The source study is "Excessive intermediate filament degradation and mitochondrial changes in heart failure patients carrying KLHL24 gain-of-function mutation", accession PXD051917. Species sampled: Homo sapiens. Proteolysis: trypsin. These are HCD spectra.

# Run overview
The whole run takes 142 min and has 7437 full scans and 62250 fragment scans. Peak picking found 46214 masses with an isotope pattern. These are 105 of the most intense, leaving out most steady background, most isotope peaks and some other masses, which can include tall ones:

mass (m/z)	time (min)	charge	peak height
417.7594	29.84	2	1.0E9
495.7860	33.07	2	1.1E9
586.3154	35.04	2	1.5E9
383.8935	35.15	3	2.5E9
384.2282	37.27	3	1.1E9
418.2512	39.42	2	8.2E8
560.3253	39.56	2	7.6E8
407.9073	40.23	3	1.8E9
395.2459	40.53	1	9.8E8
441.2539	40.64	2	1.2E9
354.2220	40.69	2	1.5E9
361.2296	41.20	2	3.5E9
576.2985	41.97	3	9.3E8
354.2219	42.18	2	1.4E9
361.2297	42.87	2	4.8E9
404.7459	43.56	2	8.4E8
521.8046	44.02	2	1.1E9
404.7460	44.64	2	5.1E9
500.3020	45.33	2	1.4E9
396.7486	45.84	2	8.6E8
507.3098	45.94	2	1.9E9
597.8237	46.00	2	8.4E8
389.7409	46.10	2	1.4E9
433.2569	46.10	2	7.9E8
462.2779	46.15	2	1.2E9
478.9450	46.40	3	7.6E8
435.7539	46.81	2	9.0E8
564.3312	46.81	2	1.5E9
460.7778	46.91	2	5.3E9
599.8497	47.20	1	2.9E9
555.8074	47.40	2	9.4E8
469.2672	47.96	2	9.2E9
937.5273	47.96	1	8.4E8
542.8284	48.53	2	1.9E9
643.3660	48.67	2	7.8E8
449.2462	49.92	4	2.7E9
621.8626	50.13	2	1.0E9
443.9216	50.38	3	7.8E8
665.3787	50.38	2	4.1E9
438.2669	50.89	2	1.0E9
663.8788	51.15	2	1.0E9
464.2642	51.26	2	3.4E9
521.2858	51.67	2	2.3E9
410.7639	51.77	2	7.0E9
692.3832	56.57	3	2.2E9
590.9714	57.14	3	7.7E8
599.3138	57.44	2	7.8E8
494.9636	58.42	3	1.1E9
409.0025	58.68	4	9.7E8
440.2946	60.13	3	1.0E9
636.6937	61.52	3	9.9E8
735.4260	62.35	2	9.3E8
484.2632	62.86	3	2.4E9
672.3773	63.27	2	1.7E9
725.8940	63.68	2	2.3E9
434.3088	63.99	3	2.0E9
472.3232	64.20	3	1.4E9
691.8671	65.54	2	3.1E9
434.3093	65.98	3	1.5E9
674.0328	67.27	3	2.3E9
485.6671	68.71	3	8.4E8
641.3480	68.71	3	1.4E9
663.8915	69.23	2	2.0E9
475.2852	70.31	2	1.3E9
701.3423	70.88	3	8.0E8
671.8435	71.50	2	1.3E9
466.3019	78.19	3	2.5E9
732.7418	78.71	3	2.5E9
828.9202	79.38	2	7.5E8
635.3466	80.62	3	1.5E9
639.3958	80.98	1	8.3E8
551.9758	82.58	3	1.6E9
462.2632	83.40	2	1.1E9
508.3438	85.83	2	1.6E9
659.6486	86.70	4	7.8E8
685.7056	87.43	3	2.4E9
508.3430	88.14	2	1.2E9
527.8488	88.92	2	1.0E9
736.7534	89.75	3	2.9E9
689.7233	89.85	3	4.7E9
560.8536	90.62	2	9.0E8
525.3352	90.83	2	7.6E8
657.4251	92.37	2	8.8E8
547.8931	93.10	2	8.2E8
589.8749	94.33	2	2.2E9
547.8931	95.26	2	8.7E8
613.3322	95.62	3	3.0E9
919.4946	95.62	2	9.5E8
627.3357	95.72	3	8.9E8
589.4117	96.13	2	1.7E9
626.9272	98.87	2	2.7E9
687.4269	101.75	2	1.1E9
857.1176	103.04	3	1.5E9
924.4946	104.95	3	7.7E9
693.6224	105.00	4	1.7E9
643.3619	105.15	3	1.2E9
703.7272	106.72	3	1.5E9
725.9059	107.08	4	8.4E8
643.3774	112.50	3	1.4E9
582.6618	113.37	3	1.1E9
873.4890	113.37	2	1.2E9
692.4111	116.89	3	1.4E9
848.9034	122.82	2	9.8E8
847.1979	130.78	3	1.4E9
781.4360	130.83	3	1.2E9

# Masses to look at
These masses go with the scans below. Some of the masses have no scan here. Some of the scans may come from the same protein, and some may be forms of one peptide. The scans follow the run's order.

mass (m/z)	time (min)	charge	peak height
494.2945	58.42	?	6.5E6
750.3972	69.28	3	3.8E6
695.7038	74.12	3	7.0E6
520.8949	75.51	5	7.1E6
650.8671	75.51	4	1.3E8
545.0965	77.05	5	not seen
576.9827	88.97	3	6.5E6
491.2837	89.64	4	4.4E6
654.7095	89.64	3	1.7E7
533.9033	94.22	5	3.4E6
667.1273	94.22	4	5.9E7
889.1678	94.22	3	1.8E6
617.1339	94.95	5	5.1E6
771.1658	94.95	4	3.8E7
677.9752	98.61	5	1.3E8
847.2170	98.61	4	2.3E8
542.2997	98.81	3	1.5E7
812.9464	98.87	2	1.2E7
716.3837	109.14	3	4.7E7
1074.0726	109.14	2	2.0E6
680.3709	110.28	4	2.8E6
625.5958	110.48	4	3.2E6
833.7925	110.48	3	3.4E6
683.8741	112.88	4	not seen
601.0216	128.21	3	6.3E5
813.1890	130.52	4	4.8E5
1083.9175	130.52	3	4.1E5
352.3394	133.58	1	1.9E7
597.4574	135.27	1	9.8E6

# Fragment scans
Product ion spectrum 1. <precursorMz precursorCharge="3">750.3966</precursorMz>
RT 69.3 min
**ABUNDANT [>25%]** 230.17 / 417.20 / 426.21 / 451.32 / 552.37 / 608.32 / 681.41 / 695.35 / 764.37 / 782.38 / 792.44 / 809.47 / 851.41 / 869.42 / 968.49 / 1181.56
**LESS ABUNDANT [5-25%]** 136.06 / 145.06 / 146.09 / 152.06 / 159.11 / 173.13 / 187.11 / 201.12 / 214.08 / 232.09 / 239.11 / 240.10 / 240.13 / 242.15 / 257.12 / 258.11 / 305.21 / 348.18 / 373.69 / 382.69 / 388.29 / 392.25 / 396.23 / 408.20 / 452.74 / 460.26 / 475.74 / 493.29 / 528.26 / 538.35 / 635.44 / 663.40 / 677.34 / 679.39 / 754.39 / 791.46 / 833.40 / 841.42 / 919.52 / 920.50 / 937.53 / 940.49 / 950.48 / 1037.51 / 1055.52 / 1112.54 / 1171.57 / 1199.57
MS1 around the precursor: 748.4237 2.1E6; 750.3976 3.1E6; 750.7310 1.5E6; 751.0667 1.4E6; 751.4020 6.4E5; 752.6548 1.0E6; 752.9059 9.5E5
Interpreted peaks: y(2) (552.37); y(1) (451.32); b(6)-H2O (851.41); b(6) (869.42); b(3) (608.32); y(3) (681.41); y(4) (809.47); b(5) (782.38); b(7) (968.49); b(10)-H2O (1181.56); b(5)-H2O (764.37); b(4) (695.35); y(4)-NH3 (792.44); internal QE-H2O (240.10); tag ion (305.21); b(10) (1199.57); y(5)-NH3 (920.50); y(3)-H2O (663.40); b(7)-H2O (950.48); b(8) (1055.52); internal SGS (232.09); y(5)-H2O++ (460.26); internal SGS-H2O (214.08); internal LQ (242.15); y(5) (937.53); internal SL-CO (173.13); a(6) (841.42); b(1) (392.25); a(7) (940.49); b(9) (1112.54); internal SG (145.06); b(2) (493.29); internal SV (187.11); y(4)-H2O++ (396.23); internal QQ (257.12); internal QE (258.11); y(4)-H2O (791.46); b(8)-H2O (1037.51); internal SL (201.12); internal SV-CO (159.11); a(10) (1171.57); b(4)-H2O (677.34); y(5)-H2O (919.52); a(5) (754.39)
Candidate: [TMTpro]-STDSSSVSGSLQQETK[TMTpro] (0.99)

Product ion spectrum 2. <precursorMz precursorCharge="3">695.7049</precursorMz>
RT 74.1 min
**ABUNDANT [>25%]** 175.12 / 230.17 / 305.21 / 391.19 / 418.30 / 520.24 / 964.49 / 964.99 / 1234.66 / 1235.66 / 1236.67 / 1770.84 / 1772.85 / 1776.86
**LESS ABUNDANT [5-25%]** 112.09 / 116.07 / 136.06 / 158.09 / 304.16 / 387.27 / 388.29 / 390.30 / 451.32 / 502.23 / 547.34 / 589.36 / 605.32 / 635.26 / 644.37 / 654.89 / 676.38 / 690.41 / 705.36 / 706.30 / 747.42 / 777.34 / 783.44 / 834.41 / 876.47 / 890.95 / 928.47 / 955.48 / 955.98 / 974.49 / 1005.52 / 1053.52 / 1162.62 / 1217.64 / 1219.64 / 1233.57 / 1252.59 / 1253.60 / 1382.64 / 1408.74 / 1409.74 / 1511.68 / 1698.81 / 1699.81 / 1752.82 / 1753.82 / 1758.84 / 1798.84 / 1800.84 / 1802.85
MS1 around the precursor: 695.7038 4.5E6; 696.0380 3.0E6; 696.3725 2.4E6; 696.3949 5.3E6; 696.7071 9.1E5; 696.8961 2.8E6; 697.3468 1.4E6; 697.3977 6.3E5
Interpreted peaks: y(4) (520.24); y(1) (175.12); b(1) (418.30); y(3) (391.19); tag ion (305.21); y(7) (777.34); b(3) (676.38); b(2) (547.34); b(5) (876.47); a(1) (390.30); y(1)-NH3 (158.09); b(9)++ (783.44); y(5) (635.26); y(6) (706.30); b(4) (747.42); b(6)++ (654.89); y(4)-H2O (502.23); imm(R-NH3) (112.09); b(7)++ (690.41); y(12)++ (834.41); y(10)++ (705.36); y(8)++ (605.32); y(2) (304.16)
Candidate: [TMTpro]-LEEAEK[TMTpro]AADESER (0.99)

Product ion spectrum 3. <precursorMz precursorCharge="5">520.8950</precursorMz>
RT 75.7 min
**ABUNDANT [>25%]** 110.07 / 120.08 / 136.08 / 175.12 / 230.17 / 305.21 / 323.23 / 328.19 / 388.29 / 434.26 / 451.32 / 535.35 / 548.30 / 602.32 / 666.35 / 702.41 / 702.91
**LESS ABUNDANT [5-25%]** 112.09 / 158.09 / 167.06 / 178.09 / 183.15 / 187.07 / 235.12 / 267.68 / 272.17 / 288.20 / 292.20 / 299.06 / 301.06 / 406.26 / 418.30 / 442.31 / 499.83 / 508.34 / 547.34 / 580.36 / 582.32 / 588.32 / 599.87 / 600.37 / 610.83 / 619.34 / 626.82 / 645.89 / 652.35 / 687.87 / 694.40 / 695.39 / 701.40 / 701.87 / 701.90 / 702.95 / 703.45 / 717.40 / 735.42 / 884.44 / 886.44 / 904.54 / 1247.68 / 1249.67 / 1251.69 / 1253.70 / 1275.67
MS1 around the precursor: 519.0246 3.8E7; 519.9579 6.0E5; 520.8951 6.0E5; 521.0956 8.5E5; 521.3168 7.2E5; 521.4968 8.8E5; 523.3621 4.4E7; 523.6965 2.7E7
Interpreted peaks: y(1) (451.32); tag ion (305.21); b(8)++ (602.32); b(9)++ (666.35); y(4)++ (535.35); b(2) (548.30); b(1) (434.26); b(3) (619.34); y(2)++ (442.31); y(3)++ (499.83); a(1) (406.26); b(10)++ (701.87); imm(R-NH3) (112.09); y(5)++ 13C (600.37); y(5)++ (599.87)
Candidate: [TMTpro]-ENAIDRAEQAEADK[TMTpro]K[TMTpro] (0.50); or [TMTpro]-ENALDRAEQAEADK[TMTpro]K[TMTpro] (0.50)
I/L variants: identical fragment masses.

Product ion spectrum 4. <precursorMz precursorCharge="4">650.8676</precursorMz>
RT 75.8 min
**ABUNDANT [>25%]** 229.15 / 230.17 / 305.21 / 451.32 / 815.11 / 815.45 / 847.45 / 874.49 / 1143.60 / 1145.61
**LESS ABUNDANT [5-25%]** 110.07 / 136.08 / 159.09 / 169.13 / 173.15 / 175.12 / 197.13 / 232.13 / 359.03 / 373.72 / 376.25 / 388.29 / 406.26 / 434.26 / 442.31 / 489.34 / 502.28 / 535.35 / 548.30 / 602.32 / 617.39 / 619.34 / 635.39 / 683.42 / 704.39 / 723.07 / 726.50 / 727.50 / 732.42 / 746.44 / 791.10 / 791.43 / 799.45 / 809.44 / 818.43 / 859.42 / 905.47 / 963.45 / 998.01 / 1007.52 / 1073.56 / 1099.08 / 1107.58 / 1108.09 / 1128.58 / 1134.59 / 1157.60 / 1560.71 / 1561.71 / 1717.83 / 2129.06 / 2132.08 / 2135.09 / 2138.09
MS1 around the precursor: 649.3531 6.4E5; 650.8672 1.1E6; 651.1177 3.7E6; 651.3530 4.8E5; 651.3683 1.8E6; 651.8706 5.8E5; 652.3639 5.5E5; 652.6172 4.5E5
Interpreted peaks: y(1) (451.32); tag ion (305.21); b(5) (847.45); b(13)++ (859.42); b(3) (619.34); y(2)++ (442.31); b(1) (434.26); a(1) (406.26); b(13) (1717.83); b(4) (732.42); b(2) (548.30); b(6)++ (502.28); y(4)++ (535.35); b(8)++ (602.32); y(14)+++ (723.07); y(6)++ (635.39)
Candidate: [TMTpro]-ENAIDRAEQAEADK[TMTpro]K[TMTpro] (0.50); or [TMTpro]-ENALDRAEQAEADK[TMTpro]K[TMTpro] (0.50)
I/L variants: identical fragment masses.

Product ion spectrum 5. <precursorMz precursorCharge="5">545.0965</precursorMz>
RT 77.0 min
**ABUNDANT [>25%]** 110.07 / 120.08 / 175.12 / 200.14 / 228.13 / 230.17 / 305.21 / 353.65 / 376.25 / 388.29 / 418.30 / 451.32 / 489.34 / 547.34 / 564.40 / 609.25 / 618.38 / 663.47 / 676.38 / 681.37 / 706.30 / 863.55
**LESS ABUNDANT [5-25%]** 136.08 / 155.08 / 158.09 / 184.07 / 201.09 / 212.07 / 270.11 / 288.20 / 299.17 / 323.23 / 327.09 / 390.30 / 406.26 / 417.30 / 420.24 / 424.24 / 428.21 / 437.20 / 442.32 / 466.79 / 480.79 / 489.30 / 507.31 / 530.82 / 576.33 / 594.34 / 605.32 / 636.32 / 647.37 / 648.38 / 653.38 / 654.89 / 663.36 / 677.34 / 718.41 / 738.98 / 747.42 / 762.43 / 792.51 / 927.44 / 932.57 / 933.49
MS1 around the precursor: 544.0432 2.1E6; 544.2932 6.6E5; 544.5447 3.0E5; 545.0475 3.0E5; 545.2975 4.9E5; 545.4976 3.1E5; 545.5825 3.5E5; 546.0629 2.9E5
Compared with scan 2, this peptide measures about 636.35 Da heavier. Shared peaks include scan 2's b(1), b(2), b(3), b(4) and b(6)++.
Interpreted peaks: y(1) (451.32); tag ion (305.21); b(1) (418.30); b(3) (676.38); b(2) (547.34); b(4) (747.42); a(1) (390.30); y(8)++ (636.32); b(6)++ (654.89)
Candidate: [TMTpro]-LEEAEK[TMTpro]AADESERGM[Oxidation]K[TMTpro] (0.90)

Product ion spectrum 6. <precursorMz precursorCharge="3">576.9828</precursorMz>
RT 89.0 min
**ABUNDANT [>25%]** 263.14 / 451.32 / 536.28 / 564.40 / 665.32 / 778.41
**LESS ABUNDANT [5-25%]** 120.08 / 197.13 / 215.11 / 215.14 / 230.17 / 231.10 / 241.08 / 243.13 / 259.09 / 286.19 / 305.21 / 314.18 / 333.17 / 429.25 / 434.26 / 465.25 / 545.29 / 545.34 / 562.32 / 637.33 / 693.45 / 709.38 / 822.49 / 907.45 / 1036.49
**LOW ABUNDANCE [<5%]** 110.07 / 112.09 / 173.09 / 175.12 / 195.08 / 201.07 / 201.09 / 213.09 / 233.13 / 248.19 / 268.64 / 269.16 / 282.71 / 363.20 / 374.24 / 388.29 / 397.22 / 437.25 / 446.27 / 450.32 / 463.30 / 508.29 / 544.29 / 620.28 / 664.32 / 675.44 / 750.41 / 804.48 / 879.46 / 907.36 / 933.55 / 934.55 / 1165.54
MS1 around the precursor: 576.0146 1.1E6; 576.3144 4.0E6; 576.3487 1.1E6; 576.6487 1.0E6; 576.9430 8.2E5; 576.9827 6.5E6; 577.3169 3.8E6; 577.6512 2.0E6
Interpreted peaks: b(3) (665.32); y(1) (451.32); y(2) (564.40); b(4) (778.41); b(2) (536.28); b(1) (465.25); b(5) (907.45); internal EE-H2O (241.08); internal EE (259.09); tag ion (305.21); a(3) (637.33); y(3) (693.45); internal EL (243.13); internal EL-CO (215.14); internal EE-CO (231.10); b(6) (1036.49); y(4) (822.49); a(4) (750.41); internal AE-CO (173.09); a(5) (879.46); a(2) (508.29); internal AE (201.09); b(7) (1165.54); y(3)-H2O (675.44); y(4)-H2O (804.48); a(1) (437.25); y(2)++ (282.71)
Candidate: [TMTpro]-C[Carbamidomethyl]AELEEELK[TMTpro] (0.99)

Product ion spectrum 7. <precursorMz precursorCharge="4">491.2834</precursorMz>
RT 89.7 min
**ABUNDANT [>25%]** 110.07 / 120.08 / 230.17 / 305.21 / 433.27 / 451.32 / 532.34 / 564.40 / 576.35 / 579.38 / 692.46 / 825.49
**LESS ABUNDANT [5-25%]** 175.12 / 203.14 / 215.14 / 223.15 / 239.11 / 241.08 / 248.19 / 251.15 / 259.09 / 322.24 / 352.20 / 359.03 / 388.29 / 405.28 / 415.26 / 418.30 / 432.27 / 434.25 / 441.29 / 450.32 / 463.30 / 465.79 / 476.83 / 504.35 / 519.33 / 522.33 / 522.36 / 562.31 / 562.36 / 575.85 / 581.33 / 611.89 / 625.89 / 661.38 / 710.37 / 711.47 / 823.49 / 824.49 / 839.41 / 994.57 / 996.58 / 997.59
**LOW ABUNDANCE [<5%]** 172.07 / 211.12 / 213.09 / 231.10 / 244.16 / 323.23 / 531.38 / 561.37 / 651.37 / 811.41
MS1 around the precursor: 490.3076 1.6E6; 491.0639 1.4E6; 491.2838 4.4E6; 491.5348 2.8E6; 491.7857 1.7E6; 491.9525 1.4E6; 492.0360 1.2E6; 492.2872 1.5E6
Interpreted peaks: b(1) (433.27); y(1) (451.32); tag ion (305.21); imm(H) (110.07); y(3) (692.46); b(2) (532.34); y(2) (579.38); y(2)-NH3 (562.36); a(1) (405.28); y(4)++ (415.26); b(3) (661.38); a(2) (504.35); internal LTH (352.20); y(6)++ (522.33); y(5)++ (465.79); y(8)++ (651.37); y(2)-H2O (561.37)
Candidate: [TMTpro]-QVEEELTHLQK[TMTpro] (0.99)

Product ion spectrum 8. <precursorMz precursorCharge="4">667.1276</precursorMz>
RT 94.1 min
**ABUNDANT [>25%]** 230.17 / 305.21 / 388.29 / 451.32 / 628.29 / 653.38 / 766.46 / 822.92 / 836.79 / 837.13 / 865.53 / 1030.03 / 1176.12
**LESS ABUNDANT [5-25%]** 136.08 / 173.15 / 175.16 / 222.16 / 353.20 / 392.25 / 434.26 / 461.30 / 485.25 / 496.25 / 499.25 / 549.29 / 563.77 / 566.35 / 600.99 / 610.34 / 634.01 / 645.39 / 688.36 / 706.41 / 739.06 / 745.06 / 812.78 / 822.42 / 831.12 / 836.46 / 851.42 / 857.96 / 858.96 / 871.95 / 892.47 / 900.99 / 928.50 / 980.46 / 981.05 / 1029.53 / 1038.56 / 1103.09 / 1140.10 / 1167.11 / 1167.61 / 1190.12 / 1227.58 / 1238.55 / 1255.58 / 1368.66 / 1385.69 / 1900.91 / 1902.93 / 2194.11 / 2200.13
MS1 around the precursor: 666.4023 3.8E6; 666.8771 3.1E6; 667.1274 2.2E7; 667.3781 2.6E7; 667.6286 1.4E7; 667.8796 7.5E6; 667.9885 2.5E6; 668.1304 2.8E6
Interpreted peaks: y(3) (653.38); y(1) (451.32); y(4) (766.46); tag ion (305.21); b(7)++ (628.29); y(5) (865.53); imm(Y) (136.08); b(2) (549.29); b(13)+++ (739.06); b(7) (1255.58); y(2) (566.35); b(1) (434.26); b(3)-NH3 (688.36); b(10)+++ (634.01); b(8) (1368.66); b(3)++ (353.20); b(4)-NH3 (851.42); b(5)++ (499.25); b(7)-NH3 (1238.55); b(6)++ (563.77); b(9)++ (900.99); b(5)-NH3 (980.46); b(9)-NH3++ (892.47); y(12)+++ (706.41); b(9)+++ (600.99); a(7) (1227.58)
Candidate: [TMTpro]-EDRYEEEIK[TMTpro]VLSDK[TMTpro] (0.99)

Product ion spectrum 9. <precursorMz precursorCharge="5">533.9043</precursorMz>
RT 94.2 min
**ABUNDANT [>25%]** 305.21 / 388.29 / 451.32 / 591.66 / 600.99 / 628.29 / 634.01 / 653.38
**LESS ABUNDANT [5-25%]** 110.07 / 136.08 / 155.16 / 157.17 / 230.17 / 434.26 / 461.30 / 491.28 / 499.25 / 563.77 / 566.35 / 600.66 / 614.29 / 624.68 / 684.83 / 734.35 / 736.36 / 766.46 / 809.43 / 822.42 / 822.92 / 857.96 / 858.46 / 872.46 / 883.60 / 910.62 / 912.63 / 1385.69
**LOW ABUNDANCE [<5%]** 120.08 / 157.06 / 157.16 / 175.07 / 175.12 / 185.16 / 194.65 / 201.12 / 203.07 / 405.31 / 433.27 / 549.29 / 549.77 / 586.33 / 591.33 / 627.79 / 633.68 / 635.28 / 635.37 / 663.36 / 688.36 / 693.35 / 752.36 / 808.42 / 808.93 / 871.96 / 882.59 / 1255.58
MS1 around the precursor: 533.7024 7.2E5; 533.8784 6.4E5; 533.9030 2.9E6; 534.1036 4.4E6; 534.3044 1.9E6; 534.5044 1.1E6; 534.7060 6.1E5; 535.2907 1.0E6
Same neutral mass as scan 8, at another charge and at about the same time. Shared peaks include that scan's b(7), b(7)++, b(9)+++, b(10)+++, y(1), y(2), y(3) and y(4).
Interpreted peaks: b(9)+++ (600.99); b(7)++ (628.29); y(3) (653.38); y(1) (451.32); tag ion (305.21); b(10)+++ (634.01); y(2) (566.35); b(6)++ (563.77); y(4) (766.46); b(8)++ (684.83); b(5)++ (499.25); imm(Y) (136.08); b(1) (434.26); b(7) (1255.58); y(3)-H2O (635.37); internal SD-CO (175.07); internal LS (201.12); internal SD (203.07); y(5)++ (433.27); b(2) (549.29); b(3)-NH3 (688.36)
Candidate: [TMTpro]-EDRYEEEIK[TMTpro]VLSDK[TMTpro] (0.99)

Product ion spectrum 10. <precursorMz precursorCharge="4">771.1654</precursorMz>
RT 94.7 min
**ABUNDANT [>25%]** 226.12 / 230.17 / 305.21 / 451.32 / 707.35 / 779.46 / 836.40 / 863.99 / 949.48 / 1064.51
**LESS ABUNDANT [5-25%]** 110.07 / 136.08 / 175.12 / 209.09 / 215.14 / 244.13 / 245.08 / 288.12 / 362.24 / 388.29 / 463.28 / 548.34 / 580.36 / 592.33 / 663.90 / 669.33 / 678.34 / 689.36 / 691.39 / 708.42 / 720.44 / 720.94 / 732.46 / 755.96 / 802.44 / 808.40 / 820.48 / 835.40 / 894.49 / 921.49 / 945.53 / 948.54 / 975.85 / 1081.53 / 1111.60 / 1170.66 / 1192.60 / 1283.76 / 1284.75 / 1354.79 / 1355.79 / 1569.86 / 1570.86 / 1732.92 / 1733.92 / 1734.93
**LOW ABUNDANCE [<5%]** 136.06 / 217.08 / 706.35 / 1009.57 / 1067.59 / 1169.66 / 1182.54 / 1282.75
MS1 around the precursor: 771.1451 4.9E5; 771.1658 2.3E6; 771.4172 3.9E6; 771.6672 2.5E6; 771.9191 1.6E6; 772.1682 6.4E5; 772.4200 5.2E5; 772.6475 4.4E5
Interpreted peaks: y(1) (451.32); y(10)++ (863.99); y(4) (779.46); tag ion (305.21); y(2) (580.36); y(11)++ (945.53); y(5) (894.49); imm(Y) (136.08); y(3) (708.42); b(9)-H2O++ (669.33); y(6)++ (663.90); y(8)++ (755.96); y(7)++ 13C (720.94); b(9)++ (678.34); y(7)++ (720.44); y(3)-NH3 (691.39); y(9)++ (820.48); b(8) (1192.60); internal ALK[TMTpro]D (732.46); b(3) (288.12)
Candidate: GTEDELDK[TMTpro]YSEALK[TMTpro]DAQEK[TMTpro] (0.99)

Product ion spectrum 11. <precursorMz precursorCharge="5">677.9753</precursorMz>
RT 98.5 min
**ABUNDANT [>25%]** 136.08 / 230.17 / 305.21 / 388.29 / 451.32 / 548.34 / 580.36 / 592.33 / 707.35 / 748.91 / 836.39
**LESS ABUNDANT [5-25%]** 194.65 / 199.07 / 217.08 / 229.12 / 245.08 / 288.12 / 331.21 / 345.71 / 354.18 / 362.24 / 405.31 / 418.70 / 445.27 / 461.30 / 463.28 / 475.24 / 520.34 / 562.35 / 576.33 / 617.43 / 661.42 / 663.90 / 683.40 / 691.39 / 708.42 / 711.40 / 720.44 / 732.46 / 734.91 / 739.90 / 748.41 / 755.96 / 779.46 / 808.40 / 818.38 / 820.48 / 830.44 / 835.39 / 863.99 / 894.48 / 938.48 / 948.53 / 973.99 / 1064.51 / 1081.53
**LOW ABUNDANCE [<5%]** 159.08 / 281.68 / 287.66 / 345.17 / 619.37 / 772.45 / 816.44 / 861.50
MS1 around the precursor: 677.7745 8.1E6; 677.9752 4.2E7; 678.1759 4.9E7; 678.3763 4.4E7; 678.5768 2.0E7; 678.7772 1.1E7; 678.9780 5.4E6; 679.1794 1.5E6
Against scan 10, this peptide measures about 304.21 Da heavier. The peaks in common include scan 10's y(3), y(4), y(5), y(6)++, y(7)++, y(8)++, y(9)++ and y(10)++. Shifted by that mass, divided by the ion's charge: that scan's b(3) to 592.33, b(9)++ to 830.44.
Interpreted peaks: b(5) (836.39); imm(Y) (136.08); b(8)++ (748.91); b(4) (707.35); tag ion (305.21); y(1) (451.32); internal DK[TMTpro] (548.34); b(3) (592.33); y(2) (580.36); y(6)++ (663.90); internal ED (245.08); internal LDK[TMTpro] (661.42); y(3) (708.42); b(2) (463.28); y(8)++ (755.96); y(7)++ (720.44); b(7) (1064.51); y(10)++ (863.99); y(4) (779.46); y(5) (894.48); internal SE (217.08); y(9)++ (820.48); y(3)-NH3 (691.39); internal ALK[TMTpro]D (732.46); b(9)++ (830.44); internal LD (229.12); y(3)-H2O++ (345.71); b(11)++ (938.48); b(1) (362.24); a(5) (808.40); y(10)+++ (576.33); y(2)-H2O (562.35); b(2)-H2O (445.27); internal ALK[TMTpro] (617.43); b(8)-H2O++ (739.90); b(5)-H2O (818.38); b(12)++ (973.99); internal K[TMTpro]YS (683.40); internal DK[TMTpro]Y (711.40); internal SEA (288.12); internal SE-H2O (199.07); internal DK[TMTpro]-CO (520.34); y(2)-H2O++ (281.68); internal K[TMTpro]DA (619.37)
Candidate: [TMTpro]-GTEDELDK[TMTpro]YSEALK[TMTpro]DAQEK[TMTpro] (0.99)

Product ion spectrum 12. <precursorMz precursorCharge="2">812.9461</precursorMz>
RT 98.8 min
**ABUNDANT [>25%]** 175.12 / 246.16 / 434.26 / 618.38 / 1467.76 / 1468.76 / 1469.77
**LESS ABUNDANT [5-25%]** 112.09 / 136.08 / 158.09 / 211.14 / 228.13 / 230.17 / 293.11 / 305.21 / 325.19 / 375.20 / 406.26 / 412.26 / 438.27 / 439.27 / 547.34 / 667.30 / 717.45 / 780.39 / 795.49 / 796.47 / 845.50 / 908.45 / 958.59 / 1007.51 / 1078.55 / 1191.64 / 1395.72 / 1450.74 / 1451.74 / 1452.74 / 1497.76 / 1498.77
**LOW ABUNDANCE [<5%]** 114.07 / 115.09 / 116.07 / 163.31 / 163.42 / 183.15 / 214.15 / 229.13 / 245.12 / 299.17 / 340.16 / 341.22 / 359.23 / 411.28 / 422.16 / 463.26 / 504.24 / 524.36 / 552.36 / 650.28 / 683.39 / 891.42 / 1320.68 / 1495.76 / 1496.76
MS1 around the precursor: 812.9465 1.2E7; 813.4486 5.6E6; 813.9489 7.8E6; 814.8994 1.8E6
Interpreted peaks: y(1) (175.12); y(2) (246.16); b(3) (618.38); b(1) (434.26); b(5) (845.50); b(4) (717.45); y(10) (1191.64); y(3) (375.20); b(2) (547.34); imm(Y) (136.08); y(9) (1078.55); internal VQ (228.13); y(1)-NH3 (158.09); y(5) (667.30); b(6) (958.59); a(1) (406.26); y(7) (908.45); y(8) (1007.51); tag ion (305.21); y(6) (780.39); imm(R-NH3) (112.09); internal LAVQ (412.26); internal YE (293.11); internal AVQ (299.17); y(2)-NH3 (229.13); internal YEE (422.16); y(4) (504.24); y(5)-NH3 (650.28); y(7)-NH3 (891.42); internal VQI (341.22)
Candidate: [TMTpro]-ELAVQIYEEAR (0.99)

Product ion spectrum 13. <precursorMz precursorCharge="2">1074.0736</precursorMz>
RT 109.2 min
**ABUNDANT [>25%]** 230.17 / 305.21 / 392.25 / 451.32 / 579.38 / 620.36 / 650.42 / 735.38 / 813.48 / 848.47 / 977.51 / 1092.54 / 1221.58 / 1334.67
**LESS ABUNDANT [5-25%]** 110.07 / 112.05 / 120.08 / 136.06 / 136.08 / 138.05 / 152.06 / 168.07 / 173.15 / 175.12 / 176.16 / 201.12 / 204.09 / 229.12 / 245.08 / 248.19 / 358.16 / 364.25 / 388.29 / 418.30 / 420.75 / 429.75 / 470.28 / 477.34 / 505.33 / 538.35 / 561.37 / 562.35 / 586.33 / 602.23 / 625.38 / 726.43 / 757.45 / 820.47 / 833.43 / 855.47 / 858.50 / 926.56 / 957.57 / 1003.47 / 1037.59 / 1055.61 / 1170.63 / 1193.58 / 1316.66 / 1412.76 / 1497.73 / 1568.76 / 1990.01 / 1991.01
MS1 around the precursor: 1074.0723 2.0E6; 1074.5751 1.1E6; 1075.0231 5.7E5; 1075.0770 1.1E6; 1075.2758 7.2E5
Interpreted peaks: b(4) (735.38); y(1) (451.32); y(3) (650.42); b(8) (1221.58); b(1) (392.25); b(3) (620.36); tag ion (305.21); b(7) (1092.54); y(2) (579.38); b(9) (1334.67); y(4) (813.48); b(6) (977.51); b(5) (848.47); imm(Y) (136.08); b(2) (505.33); b(10) (1497.73); y(5) (926.56); y(2)-NH3 (562.35); y(6) (1055.61); a(1) (364.25); a(8) (1193.58); a(2) (477.34); b(11) (1568.76); internal ED (245.08); y(7) (1170.63); a(5) (820.47); internal DLE (358.16); y(9) (1412.76); y(2)-H2O (561.37); internal ID (229.12); y(6)-H2O (1037.59); b(9)-H2O (1316.66); internal ID-CO (201.12)
Candidate: [TMTpro]-SIDDLEDELYAQK[TMTpro] (0.99)

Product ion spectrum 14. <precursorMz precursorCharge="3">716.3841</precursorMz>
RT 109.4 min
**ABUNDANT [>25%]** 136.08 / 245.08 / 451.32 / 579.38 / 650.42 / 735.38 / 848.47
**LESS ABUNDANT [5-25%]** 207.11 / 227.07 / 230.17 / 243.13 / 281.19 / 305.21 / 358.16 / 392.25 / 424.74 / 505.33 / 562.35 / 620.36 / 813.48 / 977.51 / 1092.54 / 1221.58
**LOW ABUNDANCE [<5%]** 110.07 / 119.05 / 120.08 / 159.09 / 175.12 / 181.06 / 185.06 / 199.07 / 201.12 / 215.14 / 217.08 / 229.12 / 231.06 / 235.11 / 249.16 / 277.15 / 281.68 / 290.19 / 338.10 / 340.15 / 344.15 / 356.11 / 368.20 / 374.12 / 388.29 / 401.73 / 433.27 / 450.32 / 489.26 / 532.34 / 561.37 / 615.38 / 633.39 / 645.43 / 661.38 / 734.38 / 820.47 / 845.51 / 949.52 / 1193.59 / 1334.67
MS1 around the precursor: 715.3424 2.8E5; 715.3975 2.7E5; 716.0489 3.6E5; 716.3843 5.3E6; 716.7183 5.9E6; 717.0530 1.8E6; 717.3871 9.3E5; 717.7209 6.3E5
Same neutral mass as scan 13, at another charge and at about the same time. Recurring here: that scan's b(6), b(7), b(8), b(9), y(1), y(2), y(3) and y(4).
Interpreted peaks: b(4) (735.38); y(1) (451.32); imm(Y) (136.08); b(5) (848.47); y(3) (650.42); internal ED (245.08); y(2) (579.38); b(7) (1092.54); b(8) (1221.58); b(6) (977.51); b(3) (620.36); y(4) (813.48); b(2) (505.33); y(2)-NH3 (562.35); internal ED-H2O (227.07); b(1) (392.25); tag ion (305.21); internal DLE (358.16); internal YA-CO (207.11); internal LE (243.13); y(2)-NH3++ (281.68); internal ED-CO (217.08); internal LY-CO (249.16); internal DD (231.06); a(8) (1193.59); y(2)-H2O (561.37); internal YA (235.11); internal ID-CO (201.12); internal EDE-H2O (356.11); y(3)-NH3 (633.39); b(9) (1334.67); internal LE-CO (215.14); internal ID (229.12); internal IDD (344.15); a(6) (949.52); a(5) (820.47); internal EDE (374.12); internal LY (277.15); y(2)++ (290.19); internal DLE-H2O (340.15)
Candidate: [TMTpro]-SIDDLEDELYAQK[TMTpro] (0.99)

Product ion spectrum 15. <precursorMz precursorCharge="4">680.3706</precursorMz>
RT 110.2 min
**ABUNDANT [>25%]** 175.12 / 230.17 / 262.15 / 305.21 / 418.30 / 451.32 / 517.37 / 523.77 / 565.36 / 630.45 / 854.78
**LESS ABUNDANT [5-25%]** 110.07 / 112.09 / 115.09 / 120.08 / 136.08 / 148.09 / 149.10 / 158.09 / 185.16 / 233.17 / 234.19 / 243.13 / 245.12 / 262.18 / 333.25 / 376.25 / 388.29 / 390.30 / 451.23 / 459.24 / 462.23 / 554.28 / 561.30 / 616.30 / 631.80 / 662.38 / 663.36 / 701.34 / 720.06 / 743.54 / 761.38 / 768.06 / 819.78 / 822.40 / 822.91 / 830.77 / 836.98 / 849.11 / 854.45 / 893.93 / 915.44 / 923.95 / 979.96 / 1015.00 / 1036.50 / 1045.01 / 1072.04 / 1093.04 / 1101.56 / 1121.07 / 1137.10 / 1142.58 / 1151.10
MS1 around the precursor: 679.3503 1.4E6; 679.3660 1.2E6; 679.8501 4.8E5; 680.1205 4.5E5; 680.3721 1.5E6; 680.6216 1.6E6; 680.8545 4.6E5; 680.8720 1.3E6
Interpreted peaks: y(2) (262.15); b(2) (517.37); b(3) (630.45); y(9)++ (523.77); y(1) (175.12); tag ion (305.21); b(1) (418.30); y(18)-NH3++ (1036.50); y(16)-NH3++ (915.44); y(17)-NH3++ (979.96); y(20)++ (1151.10); y(7) (761.38); y(20)-NH3++ (1142.58); y(16)+++ (616.30); y(8)++ (459.24); y(5) (561.30); y(19)-NH3++ (1093.04); imm(R-NH3) (112.09); y(1)-NH3 (158.09); b(19)+++ (819.78); b(4) (743.54); y(14)+++ (554.28); y(19)++ (1101.56); y(16)++ (923.95); y(4) (462.23); b(12)++ (836.98); y(18)++ (1045.01); y(14)-NH3++ 13C (822.91); y(2)-NH3 (245.12); y(11)++ (631.80); b(16)+++ (720.06); internal LE (243.13); y(12)-NH3++ (701.34); y(14)-NH3++ (822.40); a(1) (390.30)
Candidate: [TMTpro]-LVILEGELERSEERAEVAESR (0.99)

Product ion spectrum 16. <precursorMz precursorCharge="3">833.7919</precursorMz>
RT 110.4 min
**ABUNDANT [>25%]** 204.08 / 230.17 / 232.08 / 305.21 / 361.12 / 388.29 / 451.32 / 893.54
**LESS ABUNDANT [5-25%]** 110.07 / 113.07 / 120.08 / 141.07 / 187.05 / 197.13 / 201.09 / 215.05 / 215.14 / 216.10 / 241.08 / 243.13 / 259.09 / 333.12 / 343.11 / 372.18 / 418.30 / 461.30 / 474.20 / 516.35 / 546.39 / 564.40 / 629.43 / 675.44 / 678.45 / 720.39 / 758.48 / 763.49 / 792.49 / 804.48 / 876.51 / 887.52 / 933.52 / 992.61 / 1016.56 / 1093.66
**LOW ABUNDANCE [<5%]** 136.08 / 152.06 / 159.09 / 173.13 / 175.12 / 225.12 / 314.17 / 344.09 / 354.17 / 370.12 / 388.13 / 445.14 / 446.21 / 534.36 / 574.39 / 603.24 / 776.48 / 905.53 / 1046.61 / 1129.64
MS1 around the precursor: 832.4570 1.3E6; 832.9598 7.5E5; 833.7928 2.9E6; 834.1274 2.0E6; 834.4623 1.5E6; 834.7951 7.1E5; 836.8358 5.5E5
Interpreted peaks: b(3) (361.12); b(2) (232.08); y(1) (451.32); a(2) (204.08); y(5) (893.54); tag ion (305.21); y(2) (564.40); y(3) (678.45); b(4) (474.20); internal K[TMTpro]T-H2O (516.35); y(4) (792.49); internal EELK[TMTpro] (804.48); internal EL (243.13); internal EE (259.09); internal ELK[TMTpro] (675.44); internal EL-CO (215.14); b(3)-H2O (343.11); internal AE (201.09); internal ELE (372.18); y(7) (1093.66); y(5)-NH3 (876.51); y(2)-H2O (546.39); y(6) (992.61); a(3) (333.12); internal TN (216.10); internal EE-H2O (241.08); y(8)++ (763.49); b(5) (603.24); internal K[TMTpro]T (534.36); internal EL-H2O (225.12); internal EEE-H2O (370.12); internal ELK[TMTpro]T (776.48); internal EEE (388.13); a(4) (446.21); internal AEL (314.17); internal ELE-H2O (354.17)
Candidate: C[Carbamidomethyl]AELEEELK[TMTpro]TVTNNLK[TMTpro] (0.99)

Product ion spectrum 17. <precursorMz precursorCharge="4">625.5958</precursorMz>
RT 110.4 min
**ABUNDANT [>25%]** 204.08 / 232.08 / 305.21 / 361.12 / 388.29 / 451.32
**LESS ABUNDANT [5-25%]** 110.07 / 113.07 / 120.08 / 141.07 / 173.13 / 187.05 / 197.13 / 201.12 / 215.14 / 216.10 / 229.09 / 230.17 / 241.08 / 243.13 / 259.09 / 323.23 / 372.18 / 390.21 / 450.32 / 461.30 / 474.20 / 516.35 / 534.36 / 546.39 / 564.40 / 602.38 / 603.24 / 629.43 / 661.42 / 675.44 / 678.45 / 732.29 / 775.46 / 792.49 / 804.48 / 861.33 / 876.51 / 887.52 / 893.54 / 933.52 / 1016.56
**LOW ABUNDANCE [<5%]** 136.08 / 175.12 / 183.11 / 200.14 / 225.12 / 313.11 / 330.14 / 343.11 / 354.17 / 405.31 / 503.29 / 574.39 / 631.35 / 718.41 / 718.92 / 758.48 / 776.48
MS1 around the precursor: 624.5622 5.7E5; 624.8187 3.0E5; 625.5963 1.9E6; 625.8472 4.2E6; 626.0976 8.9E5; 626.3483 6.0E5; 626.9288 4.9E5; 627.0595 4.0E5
Same neutral mass as scan 16, in a different charge state and at about the same time. Shared peaks include that scan's b(3), b(4), b(5), y(1), y(2), y(3), y(4) and y(5).
Interpreted peaks: y(1) (451.32); b(3) (361.12); b(2) (232.08); a(2) (204.08); tag ion (305.21); y(2) (564.40); internal K[TMTpro]T-H2O (516.35); b(4) (474.20); internal TV-CO (173.13); internal EE (259.09); internal EL (243.13); internal TN (216.10); b(5) (603.24); b(6) (732.29); b(7) (861.33); internal EE-H2O (241.08); y(3) (678.45); internal EL-CO (215.14); y(2)-H2O (546.39); y(5)-NH3 (876.51); y(5) (893.54); internal ELK[TMTpro] (675.44); y(4)-NH3 (775.46); internal EELK[TMTpro] (804.48); internal TV (201.12); internal ELE (372.18); y(4) (792.49); internal K[TMTpro]T (534.36); internal NN (229.09); y(3)-NH3 (661.42); internal TNN (330.14); internal EL-H2O (225.12); internal TV-H2O (183.11); b(3)-H2O (343.11); internal ELK[TMTpro]T (776.48); internal ELE-H2O (354.17)
Candidate: C[Carbamidomethyl]AELEEELK[TMTpro]TVTNNLK[TMTpro] (0.99)

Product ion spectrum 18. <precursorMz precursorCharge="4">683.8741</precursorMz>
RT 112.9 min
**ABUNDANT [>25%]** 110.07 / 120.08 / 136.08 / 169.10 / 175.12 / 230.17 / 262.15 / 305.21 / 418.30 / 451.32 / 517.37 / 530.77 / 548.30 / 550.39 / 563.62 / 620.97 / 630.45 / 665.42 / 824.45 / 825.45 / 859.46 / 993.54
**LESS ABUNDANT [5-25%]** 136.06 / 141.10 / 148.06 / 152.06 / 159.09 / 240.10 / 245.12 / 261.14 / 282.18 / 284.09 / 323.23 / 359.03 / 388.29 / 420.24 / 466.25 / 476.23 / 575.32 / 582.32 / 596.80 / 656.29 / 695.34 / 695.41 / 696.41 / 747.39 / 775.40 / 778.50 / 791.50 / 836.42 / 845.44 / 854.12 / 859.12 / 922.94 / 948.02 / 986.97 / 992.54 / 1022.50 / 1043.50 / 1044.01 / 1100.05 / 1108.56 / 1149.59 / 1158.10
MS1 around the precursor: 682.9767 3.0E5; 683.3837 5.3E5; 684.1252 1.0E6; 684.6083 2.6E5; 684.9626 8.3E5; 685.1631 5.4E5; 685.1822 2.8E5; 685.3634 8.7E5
Interpreted peaks: y(2) (262.15); b(19)+++ (824.45); b(2) (517.37); b(1) (418.30); y(1) (175.12); y(14)+++ (563.62); y(9)++ (530.77); tag ion (305.21); b(3) (630.45); y(16)+++ (620.97); y(20)++ (1158.10); y(17)-NH3++ (986.97); y(5) (575.32); y(9)-NH3 (1043.50); y(20)-NH3++ (1149.59); y(2)-NH3 (245.12); y(19)-NH3++ (1100.05); y(8)++ (466.25); y(7) (775.40); y(14)-NH3++ (836.42); y(19)++ (1108.56)
Candidate: [TMTpro]-LVIIEGDLERTEERAELAESR (0.99)

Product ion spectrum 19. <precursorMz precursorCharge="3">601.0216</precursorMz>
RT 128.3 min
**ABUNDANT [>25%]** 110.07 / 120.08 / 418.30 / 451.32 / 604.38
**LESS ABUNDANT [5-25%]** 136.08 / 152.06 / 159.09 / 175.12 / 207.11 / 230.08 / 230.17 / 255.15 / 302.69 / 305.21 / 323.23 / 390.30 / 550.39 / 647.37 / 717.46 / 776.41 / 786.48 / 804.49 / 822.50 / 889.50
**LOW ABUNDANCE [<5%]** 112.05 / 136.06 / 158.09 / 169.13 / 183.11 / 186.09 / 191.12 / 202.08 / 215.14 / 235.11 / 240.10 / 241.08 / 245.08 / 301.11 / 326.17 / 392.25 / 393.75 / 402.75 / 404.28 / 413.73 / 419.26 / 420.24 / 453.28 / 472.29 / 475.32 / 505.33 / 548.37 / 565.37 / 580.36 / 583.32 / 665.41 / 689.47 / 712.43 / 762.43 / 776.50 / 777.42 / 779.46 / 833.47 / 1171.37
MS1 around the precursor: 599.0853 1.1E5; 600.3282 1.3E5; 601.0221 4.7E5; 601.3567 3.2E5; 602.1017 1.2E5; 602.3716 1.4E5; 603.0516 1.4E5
Interpreted peaks: imm(F) (120.08); y(1) (451.32); b(1) (418.30); b(2) (604.38); b(4)-H2O (786.48); b(4) (804.49); b(3) (717.46); y(2) (550.39); tag ion (305.21); imm(W) (159.09); internal SF-CO (207.11); a(1) (390.30); internal ND (230.08); internal AND (301.11); y(4) (779.46); internal ND-CO (202.08); internal AN-CO (158.09); y(3) (665.41); internal SF (235.11); internal AN (186.09); a(3) (689.47); y(5)-NH3 (833.47); a(4) (776.50); y(4)-NH3 (762.43)
Candidate: [TMTpro]-LWLSFANDVK[TMTpro] (0.99)

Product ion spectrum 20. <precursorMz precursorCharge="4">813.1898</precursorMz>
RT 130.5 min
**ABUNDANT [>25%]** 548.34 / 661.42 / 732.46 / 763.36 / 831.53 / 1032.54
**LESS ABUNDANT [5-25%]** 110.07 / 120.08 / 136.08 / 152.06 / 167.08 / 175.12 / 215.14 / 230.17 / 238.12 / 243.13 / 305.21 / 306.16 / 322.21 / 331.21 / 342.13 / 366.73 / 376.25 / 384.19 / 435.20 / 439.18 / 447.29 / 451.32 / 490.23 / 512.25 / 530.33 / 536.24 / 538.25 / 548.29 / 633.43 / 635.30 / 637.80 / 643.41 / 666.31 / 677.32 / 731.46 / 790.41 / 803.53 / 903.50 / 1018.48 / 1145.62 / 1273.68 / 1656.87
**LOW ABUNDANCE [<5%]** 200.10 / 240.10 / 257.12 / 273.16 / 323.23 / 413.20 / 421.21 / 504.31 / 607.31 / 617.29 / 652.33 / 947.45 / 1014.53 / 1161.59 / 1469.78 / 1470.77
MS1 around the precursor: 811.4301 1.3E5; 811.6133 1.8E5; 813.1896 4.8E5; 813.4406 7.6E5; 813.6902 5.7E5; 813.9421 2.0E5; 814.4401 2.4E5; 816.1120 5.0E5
Interpreted peaks: b(5) (732.46); b(4) (661.42); b(3) (548.34); b(6) (831.53); y(8) (1032.54); internal PPPED (536.24); y(1) (175.12); y(9) (1145.62); y(6) (790.41); internal PPED (439.18); y(2) (306.16); y(7) (903.50); y(4) (548.29); y(5) (677.32); y(14) (1656.87); b(1) (376.25); b(3)-H2O (530.33); internal PPEDVQ (666.31); b(2) (447.29); internal PED (342.13); internal PPPEDV (635.30); internal LE (243.13); b(4)-H2O (643.41); internal TL (215.14); internal QPSA (384.19); y(10) (1273.68); internal PSAQQ (512.25); y(3) (435.20); internal PPEDV (538.25); tag ion (305.21); a(6) (803.53); a(4) (633.43); internal PPPE (421.21); y(20)++ (1161.59); internal AQ (200.10); y(8)-H2O (1014.53); internal QQ (257.12)
Candidate: [TMTpro]-AATLAVPPPEDVQPSAQQLELLELEMR (0.99)

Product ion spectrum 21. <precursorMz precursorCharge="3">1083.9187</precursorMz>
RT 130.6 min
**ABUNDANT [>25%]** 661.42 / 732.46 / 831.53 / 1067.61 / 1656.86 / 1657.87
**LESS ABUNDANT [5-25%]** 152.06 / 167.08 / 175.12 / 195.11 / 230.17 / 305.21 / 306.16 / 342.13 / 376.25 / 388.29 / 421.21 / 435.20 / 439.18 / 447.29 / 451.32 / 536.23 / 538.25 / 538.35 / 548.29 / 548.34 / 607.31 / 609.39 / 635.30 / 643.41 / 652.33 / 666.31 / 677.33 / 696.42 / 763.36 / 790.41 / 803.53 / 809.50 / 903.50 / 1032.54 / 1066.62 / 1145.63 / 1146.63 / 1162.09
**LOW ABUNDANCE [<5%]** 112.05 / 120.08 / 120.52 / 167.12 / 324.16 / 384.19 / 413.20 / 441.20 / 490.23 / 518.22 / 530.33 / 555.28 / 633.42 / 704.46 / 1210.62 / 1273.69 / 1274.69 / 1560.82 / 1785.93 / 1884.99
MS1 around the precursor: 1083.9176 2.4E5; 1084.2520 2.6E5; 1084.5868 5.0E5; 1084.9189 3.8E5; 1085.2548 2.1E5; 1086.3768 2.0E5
The same neutral mass as scan 20, at another charge and at about the same time. The peaks in common include scan 20's y(4), y(5), y(6), y(7), y(8), y(9), y(10) and y(14).
Interpreted peaks: b(5) (732.46); b(6) (831.53); b(4) (661.42); y(14) 13C (1657.87); y(14) (1656.86); b(3) (548.34); internal PPPED (536.23); internal PPED (439.18); internal PPEDVQ (666.31); b(1) (376.25); y(2) (306.16); y(1) (175.12); internal PED (342.13); y(4) (548.29); b(2) (447.29); tag ion (305.21); internal PP (195.11); a(6) (803.53); y(7) (903.50); y(8) (1032.54); y(5) (677.33); y(6) (790.41); internal PPPE (421.21); internal PPEDV (538.25); y(9) 13C (1146.63); b(4)-H2O (643.41); y(9) (1145.63); y(3) (435.20); internal PPPEDV (635.30); internal QPSA (384.19); b(3)-H2O (530.33); internal PEDV (441.20); a(4) (633.42); a(5) (704.46); y(10) 13C (1274.69); internal PP-CO (167.12); y(10) (1273.69); internal PPE (324.16)
Candidate: [TMTpro]-AATLAVPPPEDVQPSAQQLELLELEMR (0.99)

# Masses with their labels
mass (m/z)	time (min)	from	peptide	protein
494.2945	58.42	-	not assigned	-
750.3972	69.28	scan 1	[TMTpro]-STDSSSVSGSLQQETK[TMTpro]	CAAP1
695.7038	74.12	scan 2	[TMTpro]-LEEAEK[TMTpro]AADESER	TPM1 (or a close relative)
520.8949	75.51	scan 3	[TMTpro]-ENAIDRAEQAEADK[TMTpro]K[TMTpro] (I or L uncertain)	TPM1 (or a close relative)
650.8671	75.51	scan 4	[TMTpro]-ENAIDRAEQAEADK[TMTpro]K[TMTpro] (I or L uncertain)	TPM1 (or a close relative)
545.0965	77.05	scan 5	[TMTpro]-LEEAEK[TMTpro]AADESERGM[Oxidation]K[TMTpro]	TPM1 (or a close relative)
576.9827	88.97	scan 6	[TMTpro]-C[Carbamidomethyl]AELEEELK[TMTpro]	TPM1
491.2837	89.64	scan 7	[TMTpro]-QVEEELTHLQK[TMTpro]	a variant or close relative of TPM1
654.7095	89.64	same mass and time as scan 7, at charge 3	[TMTpro]-QVEEELTHLQK[TMTpro]	a variant or close relative of TPM1
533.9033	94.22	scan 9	[TMTpro]-EDRYEEEIK[TMTpro]VLSDK[TMTpro]	TPM1
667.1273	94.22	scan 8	[TMTpro]-EDRYEEEIK[TMTpro]VLSDK[TMTpro]	TPM1
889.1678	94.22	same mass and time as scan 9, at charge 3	[TMTpro]-EDRYEEEIK[TMTpro]VLSDK[TMTpro]	TPM1
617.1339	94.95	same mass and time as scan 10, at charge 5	GTEDELDK[TMTpro]YSEALK[TMTpro]DAQEK[TMTpro]	TPM1 (or a close relative)
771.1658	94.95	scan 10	GTEDELDK[TMTpro]YSEALK[TMTpro]DAQEK[TMTpro]	TPM1 (or a close relative)
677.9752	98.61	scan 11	[TMTpro]-GTEDELDK[TMTpro]YSEALK[TMTpro]DAQEK[TMTpro]	TPM1 (or a close relative)
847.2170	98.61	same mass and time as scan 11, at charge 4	[TMTpro]-GTEDELDK[TMTpro]YSEALK[TMTpro]DAQEK[TMTpro]	TPM1 (or a close relative)
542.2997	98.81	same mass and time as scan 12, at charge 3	[TMTpro]-ELAVQIYEEAR	DDX3X (or a close relative)
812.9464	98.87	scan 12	[TMTpro]-ELAVQIYEEAR	DDX3X (or a close relative)
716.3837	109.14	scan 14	[TMTpro]-SIDDLEDELYAQK[TMTpro]	TPM1
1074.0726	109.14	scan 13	[TMTpro]-SIDDLEDELYAQK[TMTpro]	TPM1
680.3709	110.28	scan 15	[TMTpro]-LVILEGELERSEERAEVAESR	a variant or close relative of TPM1
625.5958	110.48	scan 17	C[Carbamidomethyl]AELEEELK[TMTpro]TVTNNLK[TMTpro]	TPM1
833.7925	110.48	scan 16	C[Carbamidomethyl]AELEEELK[TMTpro]TVTNNLK[TMTpro]	TPM1
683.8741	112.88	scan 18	[TMTpro]-LVIIEGDLERTEERAELAESR	a variant or close relative of TPM1
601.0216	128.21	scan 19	[TMTpro]-LWLSFANDVK[TMTpro]	AP4E1
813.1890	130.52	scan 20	[TMTpro]-AATLAVPPPEDVQPSAQQLELLELEMR	CAAP1
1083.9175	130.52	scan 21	[TMTpro]-AATLAVPPPEDVQPSAQQLELLELEMR	CAAP1
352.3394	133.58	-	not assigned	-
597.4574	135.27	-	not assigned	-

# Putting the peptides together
- Scans 1, 20 and 21: 2 peptides of Caspase activity and apoptosis inhibitor 1 (CAAP1, Q9H8G2). These scans cover residues 89-104 and 318-344 of its 361 residues.
- Scans 2, 3, 4, 5, 6, 7, 8, 9, 10, 11, 13, 14, 15, 16, 17 and 18: 11 peptides of Tropomyosin alpha-1 chain (TPM1, P09493) or of its close relatives.